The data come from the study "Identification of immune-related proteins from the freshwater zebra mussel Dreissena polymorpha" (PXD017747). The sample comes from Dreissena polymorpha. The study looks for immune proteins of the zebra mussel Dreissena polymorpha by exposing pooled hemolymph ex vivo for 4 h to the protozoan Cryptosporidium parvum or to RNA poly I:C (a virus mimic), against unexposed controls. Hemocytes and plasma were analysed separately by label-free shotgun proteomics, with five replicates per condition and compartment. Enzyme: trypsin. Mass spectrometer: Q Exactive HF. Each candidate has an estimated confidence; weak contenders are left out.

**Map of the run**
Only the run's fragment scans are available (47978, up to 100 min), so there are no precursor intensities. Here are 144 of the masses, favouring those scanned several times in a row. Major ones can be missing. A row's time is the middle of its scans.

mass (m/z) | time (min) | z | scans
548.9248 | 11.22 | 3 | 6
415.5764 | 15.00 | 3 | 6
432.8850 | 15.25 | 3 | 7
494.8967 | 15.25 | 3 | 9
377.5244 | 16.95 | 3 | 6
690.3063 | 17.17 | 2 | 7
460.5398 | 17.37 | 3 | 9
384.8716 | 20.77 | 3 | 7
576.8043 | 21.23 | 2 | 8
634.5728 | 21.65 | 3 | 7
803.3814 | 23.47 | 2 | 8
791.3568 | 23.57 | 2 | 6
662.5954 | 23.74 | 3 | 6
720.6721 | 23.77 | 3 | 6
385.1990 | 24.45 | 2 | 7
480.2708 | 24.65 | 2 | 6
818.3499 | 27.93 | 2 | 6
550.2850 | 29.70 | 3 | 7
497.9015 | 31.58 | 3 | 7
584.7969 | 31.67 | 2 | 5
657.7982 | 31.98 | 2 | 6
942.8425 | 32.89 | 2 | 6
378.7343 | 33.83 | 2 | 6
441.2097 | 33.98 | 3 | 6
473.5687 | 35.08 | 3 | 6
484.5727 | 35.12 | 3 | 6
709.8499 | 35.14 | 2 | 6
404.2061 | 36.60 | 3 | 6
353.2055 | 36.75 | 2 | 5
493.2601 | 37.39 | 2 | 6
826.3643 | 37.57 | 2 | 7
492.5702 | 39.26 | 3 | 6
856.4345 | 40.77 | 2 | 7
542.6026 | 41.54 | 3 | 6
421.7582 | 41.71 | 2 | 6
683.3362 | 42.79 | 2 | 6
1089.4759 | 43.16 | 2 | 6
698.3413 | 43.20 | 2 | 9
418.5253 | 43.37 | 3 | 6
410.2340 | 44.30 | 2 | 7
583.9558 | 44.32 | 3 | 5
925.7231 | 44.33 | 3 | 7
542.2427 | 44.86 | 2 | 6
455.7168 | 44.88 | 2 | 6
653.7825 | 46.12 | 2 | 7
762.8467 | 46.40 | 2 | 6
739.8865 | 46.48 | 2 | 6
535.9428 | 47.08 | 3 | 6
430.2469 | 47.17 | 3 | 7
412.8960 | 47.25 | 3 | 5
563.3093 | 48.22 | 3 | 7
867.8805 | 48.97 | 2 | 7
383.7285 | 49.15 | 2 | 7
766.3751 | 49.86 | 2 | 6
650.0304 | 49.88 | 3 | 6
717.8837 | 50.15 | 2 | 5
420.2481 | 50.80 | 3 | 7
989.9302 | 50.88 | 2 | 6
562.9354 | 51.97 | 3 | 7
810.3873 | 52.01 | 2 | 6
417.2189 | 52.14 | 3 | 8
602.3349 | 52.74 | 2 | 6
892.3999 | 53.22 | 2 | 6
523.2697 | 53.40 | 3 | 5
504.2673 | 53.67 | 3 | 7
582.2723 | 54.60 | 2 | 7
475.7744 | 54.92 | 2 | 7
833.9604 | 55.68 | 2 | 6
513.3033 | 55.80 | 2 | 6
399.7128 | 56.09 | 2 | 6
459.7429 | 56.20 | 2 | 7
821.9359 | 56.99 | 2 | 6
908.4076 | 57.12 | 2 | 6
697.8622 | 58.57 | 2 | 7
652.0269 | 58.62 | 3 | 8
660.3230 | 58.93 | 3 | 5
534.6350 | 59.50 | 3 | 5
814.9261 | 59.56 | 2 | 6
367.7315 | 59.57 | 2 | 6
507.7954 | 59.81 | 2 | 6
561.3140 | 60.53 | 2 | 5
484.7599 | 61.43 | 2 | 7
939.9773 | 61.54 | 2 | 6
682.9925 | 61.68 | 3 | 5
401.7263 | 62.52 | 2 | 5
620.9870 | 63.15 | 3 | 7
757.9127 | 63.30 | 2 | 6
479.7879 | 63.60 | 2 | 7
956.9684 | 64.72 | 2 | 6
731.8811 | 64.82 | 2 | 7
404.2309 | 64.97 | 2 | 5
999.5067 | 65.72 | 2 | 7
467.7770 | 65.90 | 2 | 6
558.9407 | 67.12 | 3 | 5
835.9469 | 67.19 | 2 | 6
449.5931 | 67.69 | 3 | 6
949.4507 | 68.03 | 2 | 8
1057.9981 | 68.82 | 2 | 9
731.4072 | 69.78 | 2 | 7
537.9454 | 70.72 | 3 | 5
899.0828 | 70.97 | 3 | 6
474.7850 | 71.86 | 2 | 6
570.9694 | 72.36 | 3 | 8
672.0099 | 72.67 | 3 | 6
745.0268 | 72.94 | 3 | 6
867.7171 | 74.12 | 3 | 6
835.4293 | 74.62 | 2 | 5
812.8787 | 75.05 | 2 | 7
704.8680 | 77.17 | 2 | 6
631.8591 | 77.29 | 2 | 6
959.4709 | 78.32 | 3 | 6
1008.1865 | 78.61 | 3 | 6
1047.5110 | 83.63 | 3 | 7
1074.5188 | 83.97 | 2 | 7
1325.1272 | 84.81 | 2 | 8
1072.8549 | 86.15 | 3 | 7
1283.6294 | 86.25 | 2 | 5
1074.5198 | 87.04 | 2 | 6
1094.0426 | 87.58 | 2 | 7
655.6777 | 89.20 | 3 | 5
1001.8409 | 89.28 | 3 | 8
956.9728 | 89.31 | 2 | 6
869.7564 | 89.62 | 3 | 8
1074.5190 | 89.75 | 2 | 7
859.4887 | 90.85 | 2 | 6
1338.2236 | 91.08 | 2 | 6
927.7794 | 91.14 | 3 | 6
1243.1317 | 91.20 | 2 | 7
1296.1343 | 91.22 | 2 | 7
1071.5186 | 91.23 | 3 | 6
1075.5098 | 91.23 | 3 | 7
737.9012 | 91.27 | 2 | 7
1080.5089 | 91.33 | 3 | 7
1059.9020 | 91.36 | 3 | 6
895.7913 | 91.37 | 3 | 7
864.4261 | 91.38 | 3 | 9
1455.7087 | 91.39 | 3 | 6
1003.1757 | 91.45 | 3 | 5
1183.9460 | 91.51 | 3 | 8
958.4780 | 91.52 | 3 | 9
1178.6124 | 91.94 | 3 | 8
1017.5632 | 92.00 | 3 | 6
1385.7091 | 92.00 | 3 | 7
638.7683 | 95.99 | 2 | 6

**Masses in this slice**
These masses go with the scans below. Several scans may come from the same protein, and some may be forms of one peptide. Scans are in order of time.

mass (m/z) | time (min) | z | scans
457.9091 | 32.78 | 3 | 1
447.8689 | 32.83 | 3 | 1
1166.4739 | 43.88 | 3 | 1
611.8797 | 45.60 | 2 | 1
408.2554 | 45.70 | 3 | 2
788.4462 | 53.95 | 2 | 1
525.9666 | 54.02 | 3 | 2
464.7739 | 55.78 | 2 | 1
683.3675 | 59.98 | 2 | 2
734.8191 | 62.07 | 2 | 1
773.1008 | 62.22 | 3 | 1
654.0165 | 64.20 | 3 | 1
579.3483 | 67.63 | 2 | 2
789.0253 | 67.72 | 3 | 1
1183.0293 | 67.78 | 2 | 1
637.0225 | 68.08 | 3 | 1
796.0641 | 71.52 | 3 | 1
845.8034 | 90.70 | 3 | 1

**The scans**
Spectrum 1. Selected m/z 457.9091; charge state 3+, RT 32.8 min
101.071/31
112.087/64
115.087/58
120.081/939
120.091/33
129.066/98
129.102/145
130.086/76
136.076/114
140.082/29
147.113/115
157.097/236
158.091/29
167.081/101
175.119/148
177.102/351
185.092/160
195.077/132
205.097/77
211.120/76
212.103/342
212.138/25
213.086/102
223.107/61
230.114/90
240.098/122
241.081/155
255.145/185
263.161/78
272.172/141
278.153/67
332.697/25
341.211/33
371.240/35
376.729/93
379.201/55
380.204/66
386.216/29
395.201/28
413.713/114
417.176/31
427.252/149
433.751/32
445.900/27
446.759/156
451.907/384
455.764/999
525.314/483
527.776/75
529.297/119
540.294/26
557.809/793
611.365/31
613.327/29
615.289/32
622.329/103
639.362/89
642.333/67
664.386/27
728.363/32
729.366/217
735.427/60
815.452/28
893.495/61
Peak identities:
a1 101.071
imm. R-NH3 112.087
imm. F 120.081
int. GV-CO 129.102
int. GV 157.097
y1-NH3 158.091
y1 175.119
int. GF-CO 177.102
int. GF 205.097
a2 230.114
b2-H2O 240.098
b2-NH3 241.081
y2-NH3 255.145
y5 2+ 263.161
y2 272.172
y6-NH3 2+ 332.697
y6 2+ 341.211
y3 371.240
y7 2+ 376.729
int. GTAR 386.216
y8 2+ 427.252
y9-H2O 2+ 446.759
parent-H2O 3+ 451.907
y9 2+ 455.764
y5 525.314
y10 2+ 529.297
y11 2+ 557.809
y12-H2O 2+ 613.327
y12 2+ 622.329
y6-NH3 664.386
y7-NH3 735.427
y9-NH3 893.495
Peptide call: QEGFGTARPGVPR
Estimated probability: 0.99

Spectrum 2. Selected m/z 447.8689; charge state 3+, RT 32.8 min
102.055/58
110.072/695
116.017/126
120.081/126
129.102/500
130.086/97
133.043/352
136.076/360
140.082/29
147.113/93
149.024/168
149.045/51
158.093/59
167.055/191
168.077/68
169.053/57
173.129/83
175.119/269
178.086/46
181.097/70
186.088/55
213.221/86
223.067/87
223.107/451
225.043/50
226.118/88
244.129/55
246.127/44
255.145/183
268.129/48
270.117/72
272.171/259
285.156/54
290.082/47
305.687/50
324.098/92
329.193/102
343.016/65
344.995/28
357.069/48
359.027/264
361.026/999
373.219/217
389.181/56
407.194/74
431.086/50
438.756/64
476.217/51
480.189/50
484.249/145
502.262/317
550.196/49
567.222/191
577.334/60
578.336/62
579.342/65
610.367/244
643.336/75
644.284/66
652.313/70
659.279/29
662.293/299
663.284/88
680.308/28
Peak identities:
imm. E 102.055
imm. C(cam) 133.043
imm. Y 136.076
y1-NH3 158.093
y1 175.119
b2-H2O 226.118
b2 244.129
y2-NH3 255.145
y2 272.171
y3 373.219
b3-H2O 389.181
b3 407.194
y4-H2O 484.249
y4 502.262
b4-NH3 550.196
b4 567.222
y5-H2O 644.284
a5 652.313
y5 662.293
b5-NH3 663.284
b5 680.308
Peptide call: DKYC[Carbamidomethyl]LC[Carbamidomethyl]ETPR
Estimated probability: 0.99

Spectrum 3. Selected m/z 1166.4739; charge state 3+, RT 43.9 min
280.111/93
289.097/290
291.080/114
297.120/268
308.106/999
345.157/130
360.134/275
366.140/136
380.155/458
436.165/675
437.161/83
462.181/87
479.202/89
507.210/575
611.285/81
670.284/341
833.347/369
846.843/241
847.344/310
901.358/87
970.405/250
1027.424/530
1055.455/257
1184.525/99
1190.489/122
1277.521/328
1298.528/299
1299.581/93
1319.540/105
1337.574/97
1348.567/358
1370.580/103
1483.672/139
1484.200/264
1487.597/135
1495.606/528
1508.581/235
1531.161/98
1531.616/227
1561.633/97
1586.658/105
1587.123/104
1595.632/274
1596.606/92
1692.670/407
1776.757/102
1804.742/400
Peak identities:
a2 280.111
int. C[Carbamidomethyl]Q 289.097
b2 308.106
int. C[Carbamidomethyl]QA 360.134
b3 436.165
b4 507.210
y5 670.284
y6 833.347
y14 2+ 846.843
y14 2+ 13C 847.344
y7 970.405
y8 1027.424
y9 1190.489
y10 1277.521
b11-H2O 1299.581
y11 1348.567
b25 2+ 1495.606
y12 1508.581
b13 1561.633
y27-NH3 2+ 1586.658
y13 1595.632
y14 1692.670
b15 1804.742
Peptide call: FC[Carbamidomethyl]QAPSNVRPC[Carbamidomethyl]EDENPSC[Carbamidomethyl]ASYGHYYC[Carbamidomethyl]EAK with an M+1 precursor
Estimated probability: 0.95

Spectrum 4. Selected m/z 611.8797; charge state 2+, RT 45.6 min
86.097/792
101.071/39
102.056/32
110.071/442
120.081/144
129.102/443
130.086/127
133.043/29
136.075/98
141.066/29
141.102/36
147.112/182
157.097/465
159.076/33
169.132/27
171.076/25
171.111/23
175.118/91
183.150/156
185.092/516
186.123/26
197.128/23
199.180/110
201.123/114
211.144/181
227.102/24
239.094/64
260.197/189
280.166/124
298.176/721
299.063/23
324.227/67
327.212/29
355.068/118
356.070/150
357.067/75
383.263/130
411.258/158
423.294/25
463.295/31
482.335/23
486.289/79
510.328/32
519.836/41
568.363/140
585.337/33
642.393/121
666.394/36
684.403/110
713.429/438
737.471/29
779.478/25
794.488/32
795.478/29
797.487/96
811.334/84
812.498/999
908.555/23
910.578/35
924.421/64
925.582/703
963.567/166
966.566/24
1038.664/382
Peak identities:
imm. L/I 86.097
imm. E 102.056
y1-H2O 129.102
y1-NH3 130.086
y1 147.112
a2 157.097
int. VA 171.111
int. PL-CO 183.150
b2 185.092
int. PL 211.144
int. PE 227.102
y2 260.197
b3-H2O 280.166
b3 298.176
int. PLI 324.227
int. VAR 327.212
a4 383.263
b4 411.258
int. PLIV 423.294
y8 2+ 463.295
a5 482.335
y4 486.289
b5 510.328
y9 2+ 519.836
y10 2+ 568.363
y5 642.393
y6 713.429
b7 737.471
y7-H2O 794.488
y7-NH3 795.478
y7 812.498
y8-NH3 908.555
y8 925.582
b9 963.567
y9 1038.664
Peptide call: SPLIVARPELK
Estimated probability: 0.99

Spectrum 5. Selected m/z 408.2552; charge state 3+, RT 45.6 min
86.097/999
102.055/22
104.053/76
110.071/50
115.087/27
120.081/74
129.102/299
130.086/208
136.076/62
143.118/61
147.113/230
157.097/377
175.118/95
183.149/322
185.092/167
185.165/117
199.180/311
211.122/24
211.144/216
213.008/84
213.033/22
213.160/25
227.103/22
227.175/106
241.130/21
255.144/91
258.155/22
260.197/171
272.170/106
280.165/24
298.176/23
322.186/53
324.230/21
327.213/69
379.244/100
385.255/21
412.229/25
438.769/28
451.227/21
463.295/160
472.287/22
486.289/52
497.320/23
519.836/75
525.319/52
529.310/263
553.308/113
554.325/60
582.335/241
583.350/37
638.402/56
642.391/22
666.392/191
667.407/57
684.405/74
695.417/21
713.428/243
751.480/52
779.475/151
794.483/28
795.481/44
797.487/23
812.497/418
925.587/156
Same neutral mass as scan 4, at another charge and at about the same time. Recurring here: scan 4's y2, y4, y5, y6, y7, y8, y8 2+ and y9 2+.
Peak identities:
imm. L/I 86.097
imm. E 102.055
y1-H2O 129.102
y1-NH3 130.086
y1 147.113
a2 157.097
int. PL-CO 183.149
b2 185.092
int. IV-CO 185.165
int. LI-CO 199.180
int. PL 211.144
int. IV 213.160
int. PE 227.103
int. LI 227.175
y2 260.197
b3-H2O 280.165
b3 298.176
int. PLI 324.230
int. VAR 327.213
y10 3+ 379.244
y8 2+ 463.295
y4 486.289
y9 2+ 519.836
y5 642.391
y6-H2O 695.417
y6 713.428
y7-H2O 794.483
y7-NH3 795.481
y7 812.497
y8 925.587
Peptide call: SPLIVARPELK
Estimated probability: 0.99
Probably mixed in: TRPGLGIGSLPR (3+, m/z 408.58): y1 175.118, b2 258.155, y2 272.170, y3 385.255, b4 412.229, y4 472.287, y5 529.310, b6 582.335

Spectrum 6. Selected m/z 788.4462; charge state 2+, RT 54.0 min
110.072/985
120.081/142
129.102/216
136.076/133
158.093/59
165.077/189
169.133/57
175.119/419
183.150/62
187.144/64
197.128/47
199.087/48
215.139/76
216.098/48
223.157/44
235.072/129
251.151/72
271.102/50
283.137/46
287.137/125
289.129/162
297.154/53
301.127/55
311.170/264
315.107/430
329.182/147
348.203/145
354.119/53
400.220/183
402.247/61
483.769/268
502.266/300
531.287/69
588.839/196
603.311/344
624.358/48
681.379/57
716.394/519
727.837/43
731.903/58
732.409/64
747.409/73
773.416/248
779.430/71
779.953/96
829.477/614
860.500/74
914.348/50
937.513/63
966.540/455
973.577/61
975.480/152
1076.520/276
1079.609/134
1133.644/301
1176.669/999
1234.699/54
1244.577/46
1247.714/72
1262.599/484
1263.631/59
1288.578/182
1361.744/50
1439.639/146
Peak identities:
imm. H 110.072
y1-NH3 158.093
y1 175.119
a2 187.144
b2-H2O 197.128
b2 215.139
int. TN 216.098
int. LH-CO 223.157
int. LH 251.151
int. NAP 283.137
y2-NH3 287.137
b3-H2O 311.170
b3 329.182
int. PLH 348.203
b4 400.220
y8 2+ 483.769
y4 502.266
y10 2+ 588.839
y5 603.311
y11 2+ 624.358
y12 2+ 681.379
y6 716.394
y13 2+ 731.903
y13 2+ 13C 732.409
b7 747.409
parent-H2O 2+ 779.430
y7 829.477
b8 860.500
y8 966.540
b9 973.577
y9 1079.609
y10 1176.669
y11 1247.714
y12 1361.744
Peptide call: ITNAPLHLITPTER
Estimated probability: 0.99

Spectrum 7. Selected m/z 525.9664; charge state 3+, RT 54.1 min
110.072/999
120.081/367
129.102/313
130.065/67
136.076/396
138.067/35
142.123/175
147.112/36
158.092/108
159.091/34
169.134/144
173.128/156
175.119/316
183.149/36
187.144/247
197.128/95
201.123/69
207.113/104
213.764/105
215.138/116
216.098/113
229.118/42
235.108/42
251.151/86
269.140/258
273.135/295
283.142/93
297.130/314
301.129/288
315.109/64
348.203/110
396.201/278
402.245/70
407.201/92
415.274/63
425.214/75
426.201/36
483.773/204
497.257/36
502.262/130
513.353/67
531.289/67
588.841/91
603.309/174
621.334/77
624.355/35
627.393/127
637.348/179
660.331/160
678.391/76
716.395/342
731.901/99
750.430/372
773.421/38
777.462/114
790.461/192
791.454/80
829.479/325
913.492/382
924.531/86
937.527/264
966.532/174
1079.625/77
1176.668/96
Same neutral mass as scan 6, at another charge and at about the same time. Recurring here: scan 6's y7, y8, y8 2+, y9, y10, y10 2+, y11 2+ and y13 2+.
Peak identities:
imm. H 110.072
y1-NH3 158.092
y1 175.119
a2 187.144
b2-H2O 197.128
b2 215.138
int. NAP 283.142
int. PLH 348.203
y8 2+ 483.773
y4 502.262
y10 2+ 588.841
y5 603.309
y11 2+ 624.355
y6 716.395
y13 2+ 731.901
y7 829.479
y8 966.532
y9 1079.625
y10 1176.668
Peptide call: ITNAPLHLITPTER
Estimated probability: 0.99

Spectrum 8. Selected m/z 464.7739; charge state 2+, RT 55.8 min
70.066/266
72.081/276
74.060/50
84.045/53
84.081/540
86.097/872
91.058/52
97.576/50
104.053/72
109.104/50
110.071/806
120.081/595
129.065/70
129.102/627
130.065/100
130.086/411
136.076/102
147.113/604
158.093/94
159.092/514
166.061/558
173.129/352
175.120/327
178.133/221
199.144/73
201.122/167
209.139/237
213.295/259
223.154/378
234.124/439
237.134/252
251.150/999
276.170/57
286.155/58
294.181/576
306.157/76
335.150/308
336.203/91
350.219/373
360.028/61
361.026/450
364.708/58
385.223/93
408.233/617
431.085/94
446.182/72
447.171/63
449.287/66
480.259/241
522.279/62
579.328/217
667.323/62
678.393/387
Peak identities:
imm. V 72.081
imm. K-NH3 84.081
imm. L/I 86.097
imm. H 110.071
imm. F 120.081
y1-H2O 129.102
y1-NH3 130.086
y1 147.113
imm. W 159.092
int. VV 199.144
int. HV-CO 209.139
a2 223.154
int. HV 237.134
b2 251.150
y2-H2O 276.170
int. VW 286.155
y2 294.181
int. HVV 336.203
b3 350.219
int. VVW 385.223
y6 2+ 408.233
b4 449.287
y3 480.259
int. HVVW 522.279
y4 579.328
y5 678.393
Peptide call: LHVVWFK
Estimated probability: 0.99

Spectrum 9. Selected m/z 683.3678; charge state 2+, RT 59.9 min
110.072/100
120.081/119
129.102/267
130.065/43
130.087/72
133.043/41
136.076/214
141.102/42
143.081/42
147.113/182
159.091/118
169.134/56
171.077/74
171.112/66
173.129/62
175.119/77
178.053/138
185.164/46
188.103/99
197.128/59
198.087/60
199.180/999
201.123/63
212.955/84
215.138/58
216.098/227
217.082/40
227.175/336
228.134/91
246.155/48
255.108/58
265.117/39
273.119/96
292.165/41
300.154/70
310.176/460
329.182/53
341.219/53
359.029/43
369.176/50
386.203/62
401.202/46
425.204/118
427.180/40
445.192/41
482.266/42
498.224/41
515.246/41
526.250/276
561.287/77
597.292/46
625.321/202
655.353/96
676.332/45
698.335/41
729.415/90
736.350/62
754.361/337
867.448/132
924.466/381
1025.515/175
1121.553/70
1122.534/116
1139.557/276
Peak identities:
y1-H2O 129.102
y1-NH3 130.087
imm. Y 136.076
y1 147.113
int. GI 171.112
int. VT-CO 173.129
int. NT-CO 188.103
int. NT-H2O 198.087
a2 199.180
int. VT 201.123
int. NT 216.098
int. TD 217.082
b2 227.175
int. LN 228.134
int. NTG-H2O 255.108
int. NTG 273.119
y2-H2O 292.165
int. GIE 300.154
y2 310.176
int. LNT 329.182
b3 341.219
int. LNTG 386.203
int. TGIE 401.202
y3 425.204
int. EVTD 445.192
b5-NH3 482.266
y4 526.250
y5 625.321
y6-H2O 736.350
y6 754.361
y7 867.448
y8 924.466
y9 1025.515
y10-H2O 1121.553
y10-NH3 1122.534
y10 1139.557
Peptide call: LLNTGIEVTDYK
Estimated probability: 0.99

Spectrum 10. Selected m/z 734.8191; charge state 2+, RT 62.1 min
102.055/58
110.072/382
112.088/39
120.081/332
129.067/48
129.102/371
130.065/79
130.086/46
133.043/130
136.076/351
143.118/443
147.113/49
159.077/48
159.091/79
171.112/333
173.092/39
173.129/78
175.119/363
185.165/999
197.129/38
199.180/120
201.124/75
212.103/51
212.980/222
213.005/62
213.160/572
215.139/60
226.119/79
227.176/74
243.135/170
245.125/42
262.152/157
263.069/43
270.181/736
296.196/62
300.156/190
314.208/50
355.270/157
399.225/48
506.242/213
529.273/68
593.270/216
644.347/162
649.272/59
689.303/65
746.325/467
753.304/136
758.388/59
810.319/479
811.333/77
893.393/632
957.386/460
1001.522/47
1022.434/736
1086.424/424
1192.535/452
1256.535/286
Peak identities: no assignments
Peptide call: no reliable match
Several fragments fit a peptide of similar m/z: LVGIEFGC[Carbamidomethyl]SPM[Oxidation]SR (2+, m/z 734.85): y1 175.119, b2 213.160, y2 262.152, b3 270.181, y4 506.242, y5 593.270, y6 753.304, y7 810.319, y8 957.386, y11 1256.535

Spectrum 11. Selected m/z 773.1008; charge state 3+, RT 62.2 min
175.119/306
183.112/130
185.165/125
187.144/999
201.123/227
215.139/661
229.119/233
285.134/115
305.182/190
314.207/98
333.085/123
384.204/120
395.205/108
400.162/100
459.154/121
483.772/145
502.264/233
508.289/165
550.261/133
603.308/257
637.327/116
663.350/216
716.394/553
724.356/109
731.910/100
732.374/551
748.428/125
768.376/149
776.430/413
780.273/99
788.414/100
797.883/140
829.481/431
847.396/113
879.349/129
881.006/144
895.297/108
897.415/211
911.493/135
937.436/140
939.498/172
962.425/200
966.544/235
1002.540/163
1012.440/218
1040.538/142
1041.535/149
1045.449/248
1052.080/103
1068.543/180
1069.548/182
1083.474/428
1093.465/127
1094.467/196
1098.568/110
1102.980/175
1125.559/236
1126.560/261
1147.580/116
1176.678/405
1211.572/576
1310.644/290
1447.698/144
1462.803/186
Against scan 6, this peptide measures about 741.40 Da heavier. Shared peaks include that scan's y4, y5, y6, y7, y8, y8 2+, y10 and y13 2+. Moved by the same mass, divided by the ion's charge: that scan's y12 2+ to 1052.080 (y20 2+ here).
Peak identities:
y1 175.119
a2 187.144
b2 215.139
b3 314.207
y8 2+ 483.772
y4 502.264
y5 603.308
y6 716.394
y13 2+ 731.910
y7 829.481
y16 2+ 881.006
y8 966.544
y19 2+ 1002.540
y20 2+ 1052.080
y10 1176.678
y13 1462.803
Peptide call: TLVGADGKITNAPLHLITPTER
Estimated probability: 0.99
Probably mixed in: YRTELLYEGPMDDPC[Carbamidomethyl]AVGTK (3+, m/z 772.37): y3 305.182, b4 550.261, b5 663.350, y7 732.374, b6 776.430, y8 847.396, b7 939.498, y9 962.425, b8 1068.543, y10 1093.465, b9 1125.559

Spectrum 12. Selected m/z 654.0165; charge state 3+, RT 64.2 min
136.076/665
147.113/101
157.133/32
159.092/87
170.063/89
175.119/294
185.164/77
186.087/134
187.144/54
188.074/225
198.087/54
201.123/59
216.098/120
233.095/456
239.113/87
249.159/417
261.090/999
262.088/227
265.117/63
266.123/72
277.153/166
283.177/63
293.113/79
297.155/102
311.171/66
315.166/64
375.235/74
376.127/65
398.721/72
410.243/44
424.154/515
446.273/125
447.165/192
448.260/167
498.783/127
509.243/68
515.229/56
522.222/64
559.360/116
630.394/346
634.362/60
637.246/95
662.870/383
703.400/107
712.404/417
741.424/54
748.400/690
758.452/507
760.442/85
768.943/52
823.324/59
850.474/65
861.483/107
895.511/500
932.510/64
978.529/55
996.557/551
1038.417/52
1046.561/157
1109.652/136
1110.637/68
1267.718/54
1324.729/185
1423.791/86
Peak identities:
imm. Y 136.076
y1 175.119
int. GGT-H2O 198.087
int. TV 201.123
int. GGT 216.098
a2 233.095
int. TH 239.113
int. YI-CO 249.159
b2 261.090
int. EY-CO 265.117
int. HQ 266.123
int. YI 277.153
int. EY 293.113
int. VGGT 315.166
y3 375.235
b3 424.154
y4 446.273
y8 2+ 448.260
y9 2+ 498.783
y5 559.360
y6 630.394
y12 2+ 634.362
y13 2+ 662.870
y14-H2O 2+ 703.400
y14 2+ 712.404
y7-NH3 741.424
y7 758.452
y15 2+ 768.943
y16 2+ 850.474
y8 895.511
y9 996.557
y10 1109.652
y12 1267.718
y13 1324.729
y14 1423.791
Peptide call: MEYIVGGTITHQALATVR
Estimated probability: 0.99

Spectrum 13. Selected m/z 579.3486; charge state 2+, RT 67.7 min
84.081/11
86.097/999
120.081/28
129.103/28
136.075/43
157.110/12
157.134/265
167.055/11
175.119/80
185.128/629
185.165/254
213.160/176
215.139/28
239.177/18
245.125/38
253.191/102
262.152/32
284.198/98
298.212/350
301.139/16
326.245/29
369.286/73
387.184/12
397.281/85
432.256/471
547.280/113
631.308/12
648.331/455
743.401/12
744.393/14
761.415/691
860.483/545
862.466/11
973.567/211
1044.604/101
Peak identities:
imm. L/I 86.097
a2 157.134
y1 175.119
b2 185.128
int. IV-CO 185.165
int. IV 213.160
int. IT 215.139
y2-NH3 245.125
y2 262.152
int. AIV 284.198
b3 298.212
int. IVI 326.245
a4 369.286
b4 397.281
y4 432.256
y5 547.280
y6-NH3 631.308
y6 648.331
y7-H2O 743.401
y7-NH3 744.393
y7 761.415
y8 860.483
y9 973.567
y10 1044.604
Peptide call: IAIVITDGLSR
Estimated probability: 0.99

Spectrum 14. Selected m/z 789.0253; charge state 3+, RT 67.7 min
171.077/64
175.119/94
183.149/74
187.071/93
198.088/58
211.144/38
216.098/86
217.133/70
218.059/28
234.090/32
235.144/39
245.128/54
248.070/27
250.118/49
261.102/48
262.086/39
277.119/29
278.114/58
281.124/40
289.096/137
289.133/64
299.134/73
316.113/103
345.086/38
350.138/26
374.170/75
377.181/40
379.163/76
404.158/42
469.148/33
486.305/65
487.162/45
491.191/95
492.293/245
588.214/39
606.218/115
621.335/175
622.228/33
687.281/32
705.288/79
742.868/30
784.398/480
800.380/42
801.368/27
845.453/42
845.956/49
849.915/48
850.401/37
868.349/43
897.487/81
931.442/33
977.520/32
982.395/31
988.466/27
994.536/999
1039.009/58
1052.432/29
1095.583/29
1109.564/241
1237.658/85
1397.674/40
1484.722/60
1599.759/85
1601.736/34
Peak identities:
y1 175.119
int. PI-CO 183.149
int. EG 187.071
int. TN-H2O 198.088
int. PI 211.144
int. TN 216.098
int. GC[Carbamidomethyl] 218.059
int. C[Carbamidomethyl]T-CO 234.090
int. SC[Carbamidomethyl] 248.070
int. NY-CO 250.118
a3 261.102
int. C[Carbamidomethyl]T 262.086
int. NY 278.114
b3 289.096
int. C[Carbamidomethyl]K 289.133
int. YEG 350.138
int. NYV 377.181
int. TNY 379.163
int. C[Carbamidomethyl]KD 404.158
b5-NH3 487.162
int. DSC[Carbamidomethyl]K 491.191
y4 492.293
y5 621.335
y12 2+ 742.868
y6 784.398
y13 2+ 800.380
y14 2+ 849.915
y7 897.487
y15 2+ 931.442
y8-NH3 977.520
y16 2+ 988.466
y8 994.536
y9 1109.564
y10 1237.658
y11 1397.674
y12 1484.722
y13 1599.759
Peptide call: AGC[Carbamidomethyl]TNYVDSC[Carbamidomethyl]KDPIYEGFLR
Estimated probability: 0.99

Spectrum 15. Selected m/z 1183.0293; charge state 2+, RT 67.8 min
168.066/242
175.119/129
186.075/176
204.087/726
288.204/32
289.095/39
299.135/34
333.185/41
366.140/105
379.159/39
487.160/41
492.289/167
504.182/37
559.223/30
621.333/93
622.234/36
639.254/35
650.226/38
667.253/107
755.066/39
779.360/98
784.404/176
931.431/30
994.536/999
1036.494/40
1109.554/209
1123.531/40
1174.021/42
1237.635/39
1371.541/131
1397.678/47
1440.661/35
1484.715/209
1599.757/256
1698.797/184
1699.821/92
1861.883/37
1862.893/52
Same neutral mass as scan 14, at another charge and at about the same time. Shared peaks include that scan's y6, y8, y9, y10, y11, y12, y13 and y15 2+.
Peak identities:
y1 175.119
y2 288.204
b3 289.095
int. TNY 379.159
b5-NH3 487.160
y4 492.289
b5 504.182
y5 621.333
a6 639.254
b6-NH3 650.226
b6 667.253
y6 784.404
y15 2+ 931.431
y8 994.536
y9 1109.554
parent-H2O 2+ 1174.021
y10 1237.635
b12 1371.541
y11 1397.678
y12 1484.715
y13 1599.757
y14 1698.797
y15 1861.883
y15 13C 1862.893
Peptide call: AGC[Carbamidomethyl]TNYVDSC[Carbamidomethyl]KDPIYEGFLR
Estimated probability: 0.99

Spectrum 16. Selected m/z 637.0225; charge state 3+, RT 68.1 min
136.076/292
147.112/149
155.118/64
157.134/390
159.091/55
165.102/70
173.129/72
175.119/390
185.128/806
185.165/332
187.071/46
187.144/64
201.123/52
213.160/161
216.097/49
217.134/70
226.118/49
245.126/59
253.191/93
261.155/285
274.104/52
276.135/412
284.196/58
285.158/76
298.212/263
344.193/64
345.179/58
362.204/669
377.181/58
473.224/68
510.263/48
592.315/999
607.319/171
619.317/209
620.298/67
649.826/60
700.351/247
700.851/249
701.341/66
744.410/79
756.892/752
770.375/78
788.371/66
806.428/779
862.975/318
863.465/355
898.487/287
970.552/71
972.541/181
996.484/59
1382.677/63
Relative to scan 13, the neutral mass is about 751.36 Da heavier. The peaks in common include that scan's b2, b3 and y1.
Peak identities:
imm. Y 136.076
a2 157.134
int. LS-CO 173.129
y1 175.119
b2 185.128
int. IV-CO 185.165
int. LS 201.123
int. IV 213.160
int. TDG 274.104
int. AIV 284.196
b3 298.212
y6-NH3 2+ 377.181
y4 510.263
y10 2+ 592.315
y5 607.319
y11 2+ 649.826
y12 2+ 700.351
y12 2+ 13C 700.851
y13 2+ 756.892
y6 770.375
y14 2+ 806.428
y15 2+ 862.975
y16 2+ 898.487
y8-NH3 996.484
y12-NH3 1382.677
Peptide call: IAIVITDGLSRYPAYTR
Estimated probability: 0.99

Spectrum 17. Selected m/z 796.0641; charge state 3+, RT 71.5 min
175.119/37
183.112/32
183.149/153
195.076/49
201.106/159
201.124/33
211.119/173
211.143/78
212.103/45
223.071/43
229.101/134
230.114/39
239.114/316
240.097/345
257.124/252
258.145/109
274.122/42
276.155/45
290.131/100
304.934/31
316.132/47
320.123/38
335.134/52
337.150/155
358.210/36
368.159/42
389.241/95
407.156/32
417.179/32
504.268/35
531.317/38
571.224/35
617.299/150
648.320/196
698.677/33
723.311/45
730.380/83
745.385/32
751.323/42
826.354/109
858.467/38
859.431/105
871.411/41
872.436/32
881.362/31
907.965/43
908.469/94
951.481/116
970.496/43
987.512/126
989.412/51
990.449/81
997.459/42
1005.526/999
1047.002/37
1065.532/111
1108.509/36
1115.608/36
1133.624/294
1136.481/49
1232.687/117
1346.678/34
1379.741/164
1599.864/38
Peak identities:
int. PI-CO 183.149
int. PM-CO 201.106
int. PI 211.143
int. PM 229.101
b2-H2O 239.114
b2-NH3 240.097
b2 257.124
y2-H2O 258.145
y2 276.155
int. PMS 316.132
int. NGY 335.134
b3-NH3 337.150
int. PIF 358.210
int. GYF 368.159
y3 389.241
int. FGSD 407.156
int. PMST 417.179
y4 504.268
y6 648.320
b8-H2O 826.354
y16 2+ 907.965
y8 908.469
y17 2+ 951.481
y9-H2O 987.512
b9-H2O 989.412
y9 1005.526
b19-H2O 2+ 1047.002
y19 2+ 1065.532
y10-H2O 1115.608
y10 1133.624
b10-H2O 1136.481
y11 1232.687
y12 1379.741
y14 1599.864
Peptide call: QQPMSTNGYFVKPIFGSDLEK
Estimated probability: 0.99

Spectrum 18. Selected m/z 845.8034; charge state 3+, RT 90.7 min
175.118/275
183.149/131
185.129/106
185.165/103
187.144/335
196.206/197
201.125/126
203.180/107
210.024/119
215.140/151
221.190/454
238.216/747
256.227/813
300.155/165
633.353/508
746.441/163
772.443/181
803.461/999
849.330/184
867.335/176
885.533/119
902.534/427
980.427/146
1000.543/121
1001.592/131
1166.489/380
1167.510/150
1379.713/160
Peak identities: no assignments
Peptide call: unidentified

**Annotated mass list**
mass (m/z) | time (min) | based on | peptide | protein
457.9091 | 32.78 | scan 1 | QEGFGTARPGVPR | Uncharacterized protein (A0A9D4K0X2)
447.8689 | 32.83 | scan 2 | DKYC[Carbamidomethyl]LC[Carbamidomethyl]ETPR | Uncharacterized protein (A0A9D4GTP5)
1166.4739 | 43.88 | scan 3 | FC[Carbamidomethyl]QAPSNVRPC[Carbamidomethyl]EDENPSC[Carbamidomethyl]ASYGHYYC[Carbamidomethyl]EAK with an M+1 precursor | Uncharacterized protein (A0A9D4K0X2)
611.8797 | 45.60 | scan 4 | SPLIVARPELK | Uncharacterized protein (A0A9D4K0X2)
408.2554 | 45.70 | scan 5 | SPLIVARPELK | Uncharacterized protein (A0A9D4K0X2)
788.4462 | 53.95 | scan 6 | ITNAPLHLITPTER | Uncharacterized protein (A0A9D4K0X2)
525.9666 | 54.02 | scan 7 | ITNAPLHLITPTER | Uncharacterized protein (A0A9D4K0X2)
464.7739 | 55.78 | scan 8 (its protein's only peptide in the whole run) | LHVVWFK | Uncharacterized protein (A0A9D4F1M3) (rests on one peptide)
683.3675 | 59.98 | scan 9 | LLNTGIEVTDYK | Uncharacterized protein (A0A9D4K0X2)
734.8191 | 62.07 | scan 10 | not assigned | -
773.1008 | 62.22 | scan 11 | TLVGADGKITNAPLHLITPTER | Uncharacterized protein (A0A9D4K0X2)
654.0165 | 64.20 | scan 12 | MEYIVGGTITHQALATVR | Uncharacterized protein (A0A9D4K0X2)
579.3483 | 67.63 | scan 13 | IAIVITDGLSR | Uncharacterized protein (A0A9D4K0X2)
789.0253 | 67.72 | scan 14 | AGC[Carbamidomethyl]TNYVDSC[Carbamidomethyl]KDPIYEGFLR | Uncharacterized protein (A0A9D4K0X2)
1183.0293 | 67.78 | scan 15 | AGC[Carbamidomethyl]TNYVDSC[Carbamidomethyl]KDPIYEGFLR | Uncharacterized protein (A0A9D4K0X2)
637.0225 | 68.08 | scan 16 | IAIVITDGLSRYPAYTR | Uncharacterized protein (A0A9D4K0X2)
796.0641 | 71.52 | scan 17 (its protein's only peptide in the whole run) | QQPMSTNGYFVKPIFGSDLEK | Uncharacterized protein (A0A9D4HH16) (rests on one peptide)
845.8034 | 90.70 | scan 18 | not assigned | -

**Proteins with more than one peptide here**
- Scans 1, 3, 4, 5, 6, 7, 9, 11, 12, 13, 14, 15 and 16: 10 peptides of Uncharacterized protein (DPMN_103554, A0A9D4K0X2). These scans cover residues 105-138, 173-183, 278-325, 438-466 and 509-528 of its 595 residues.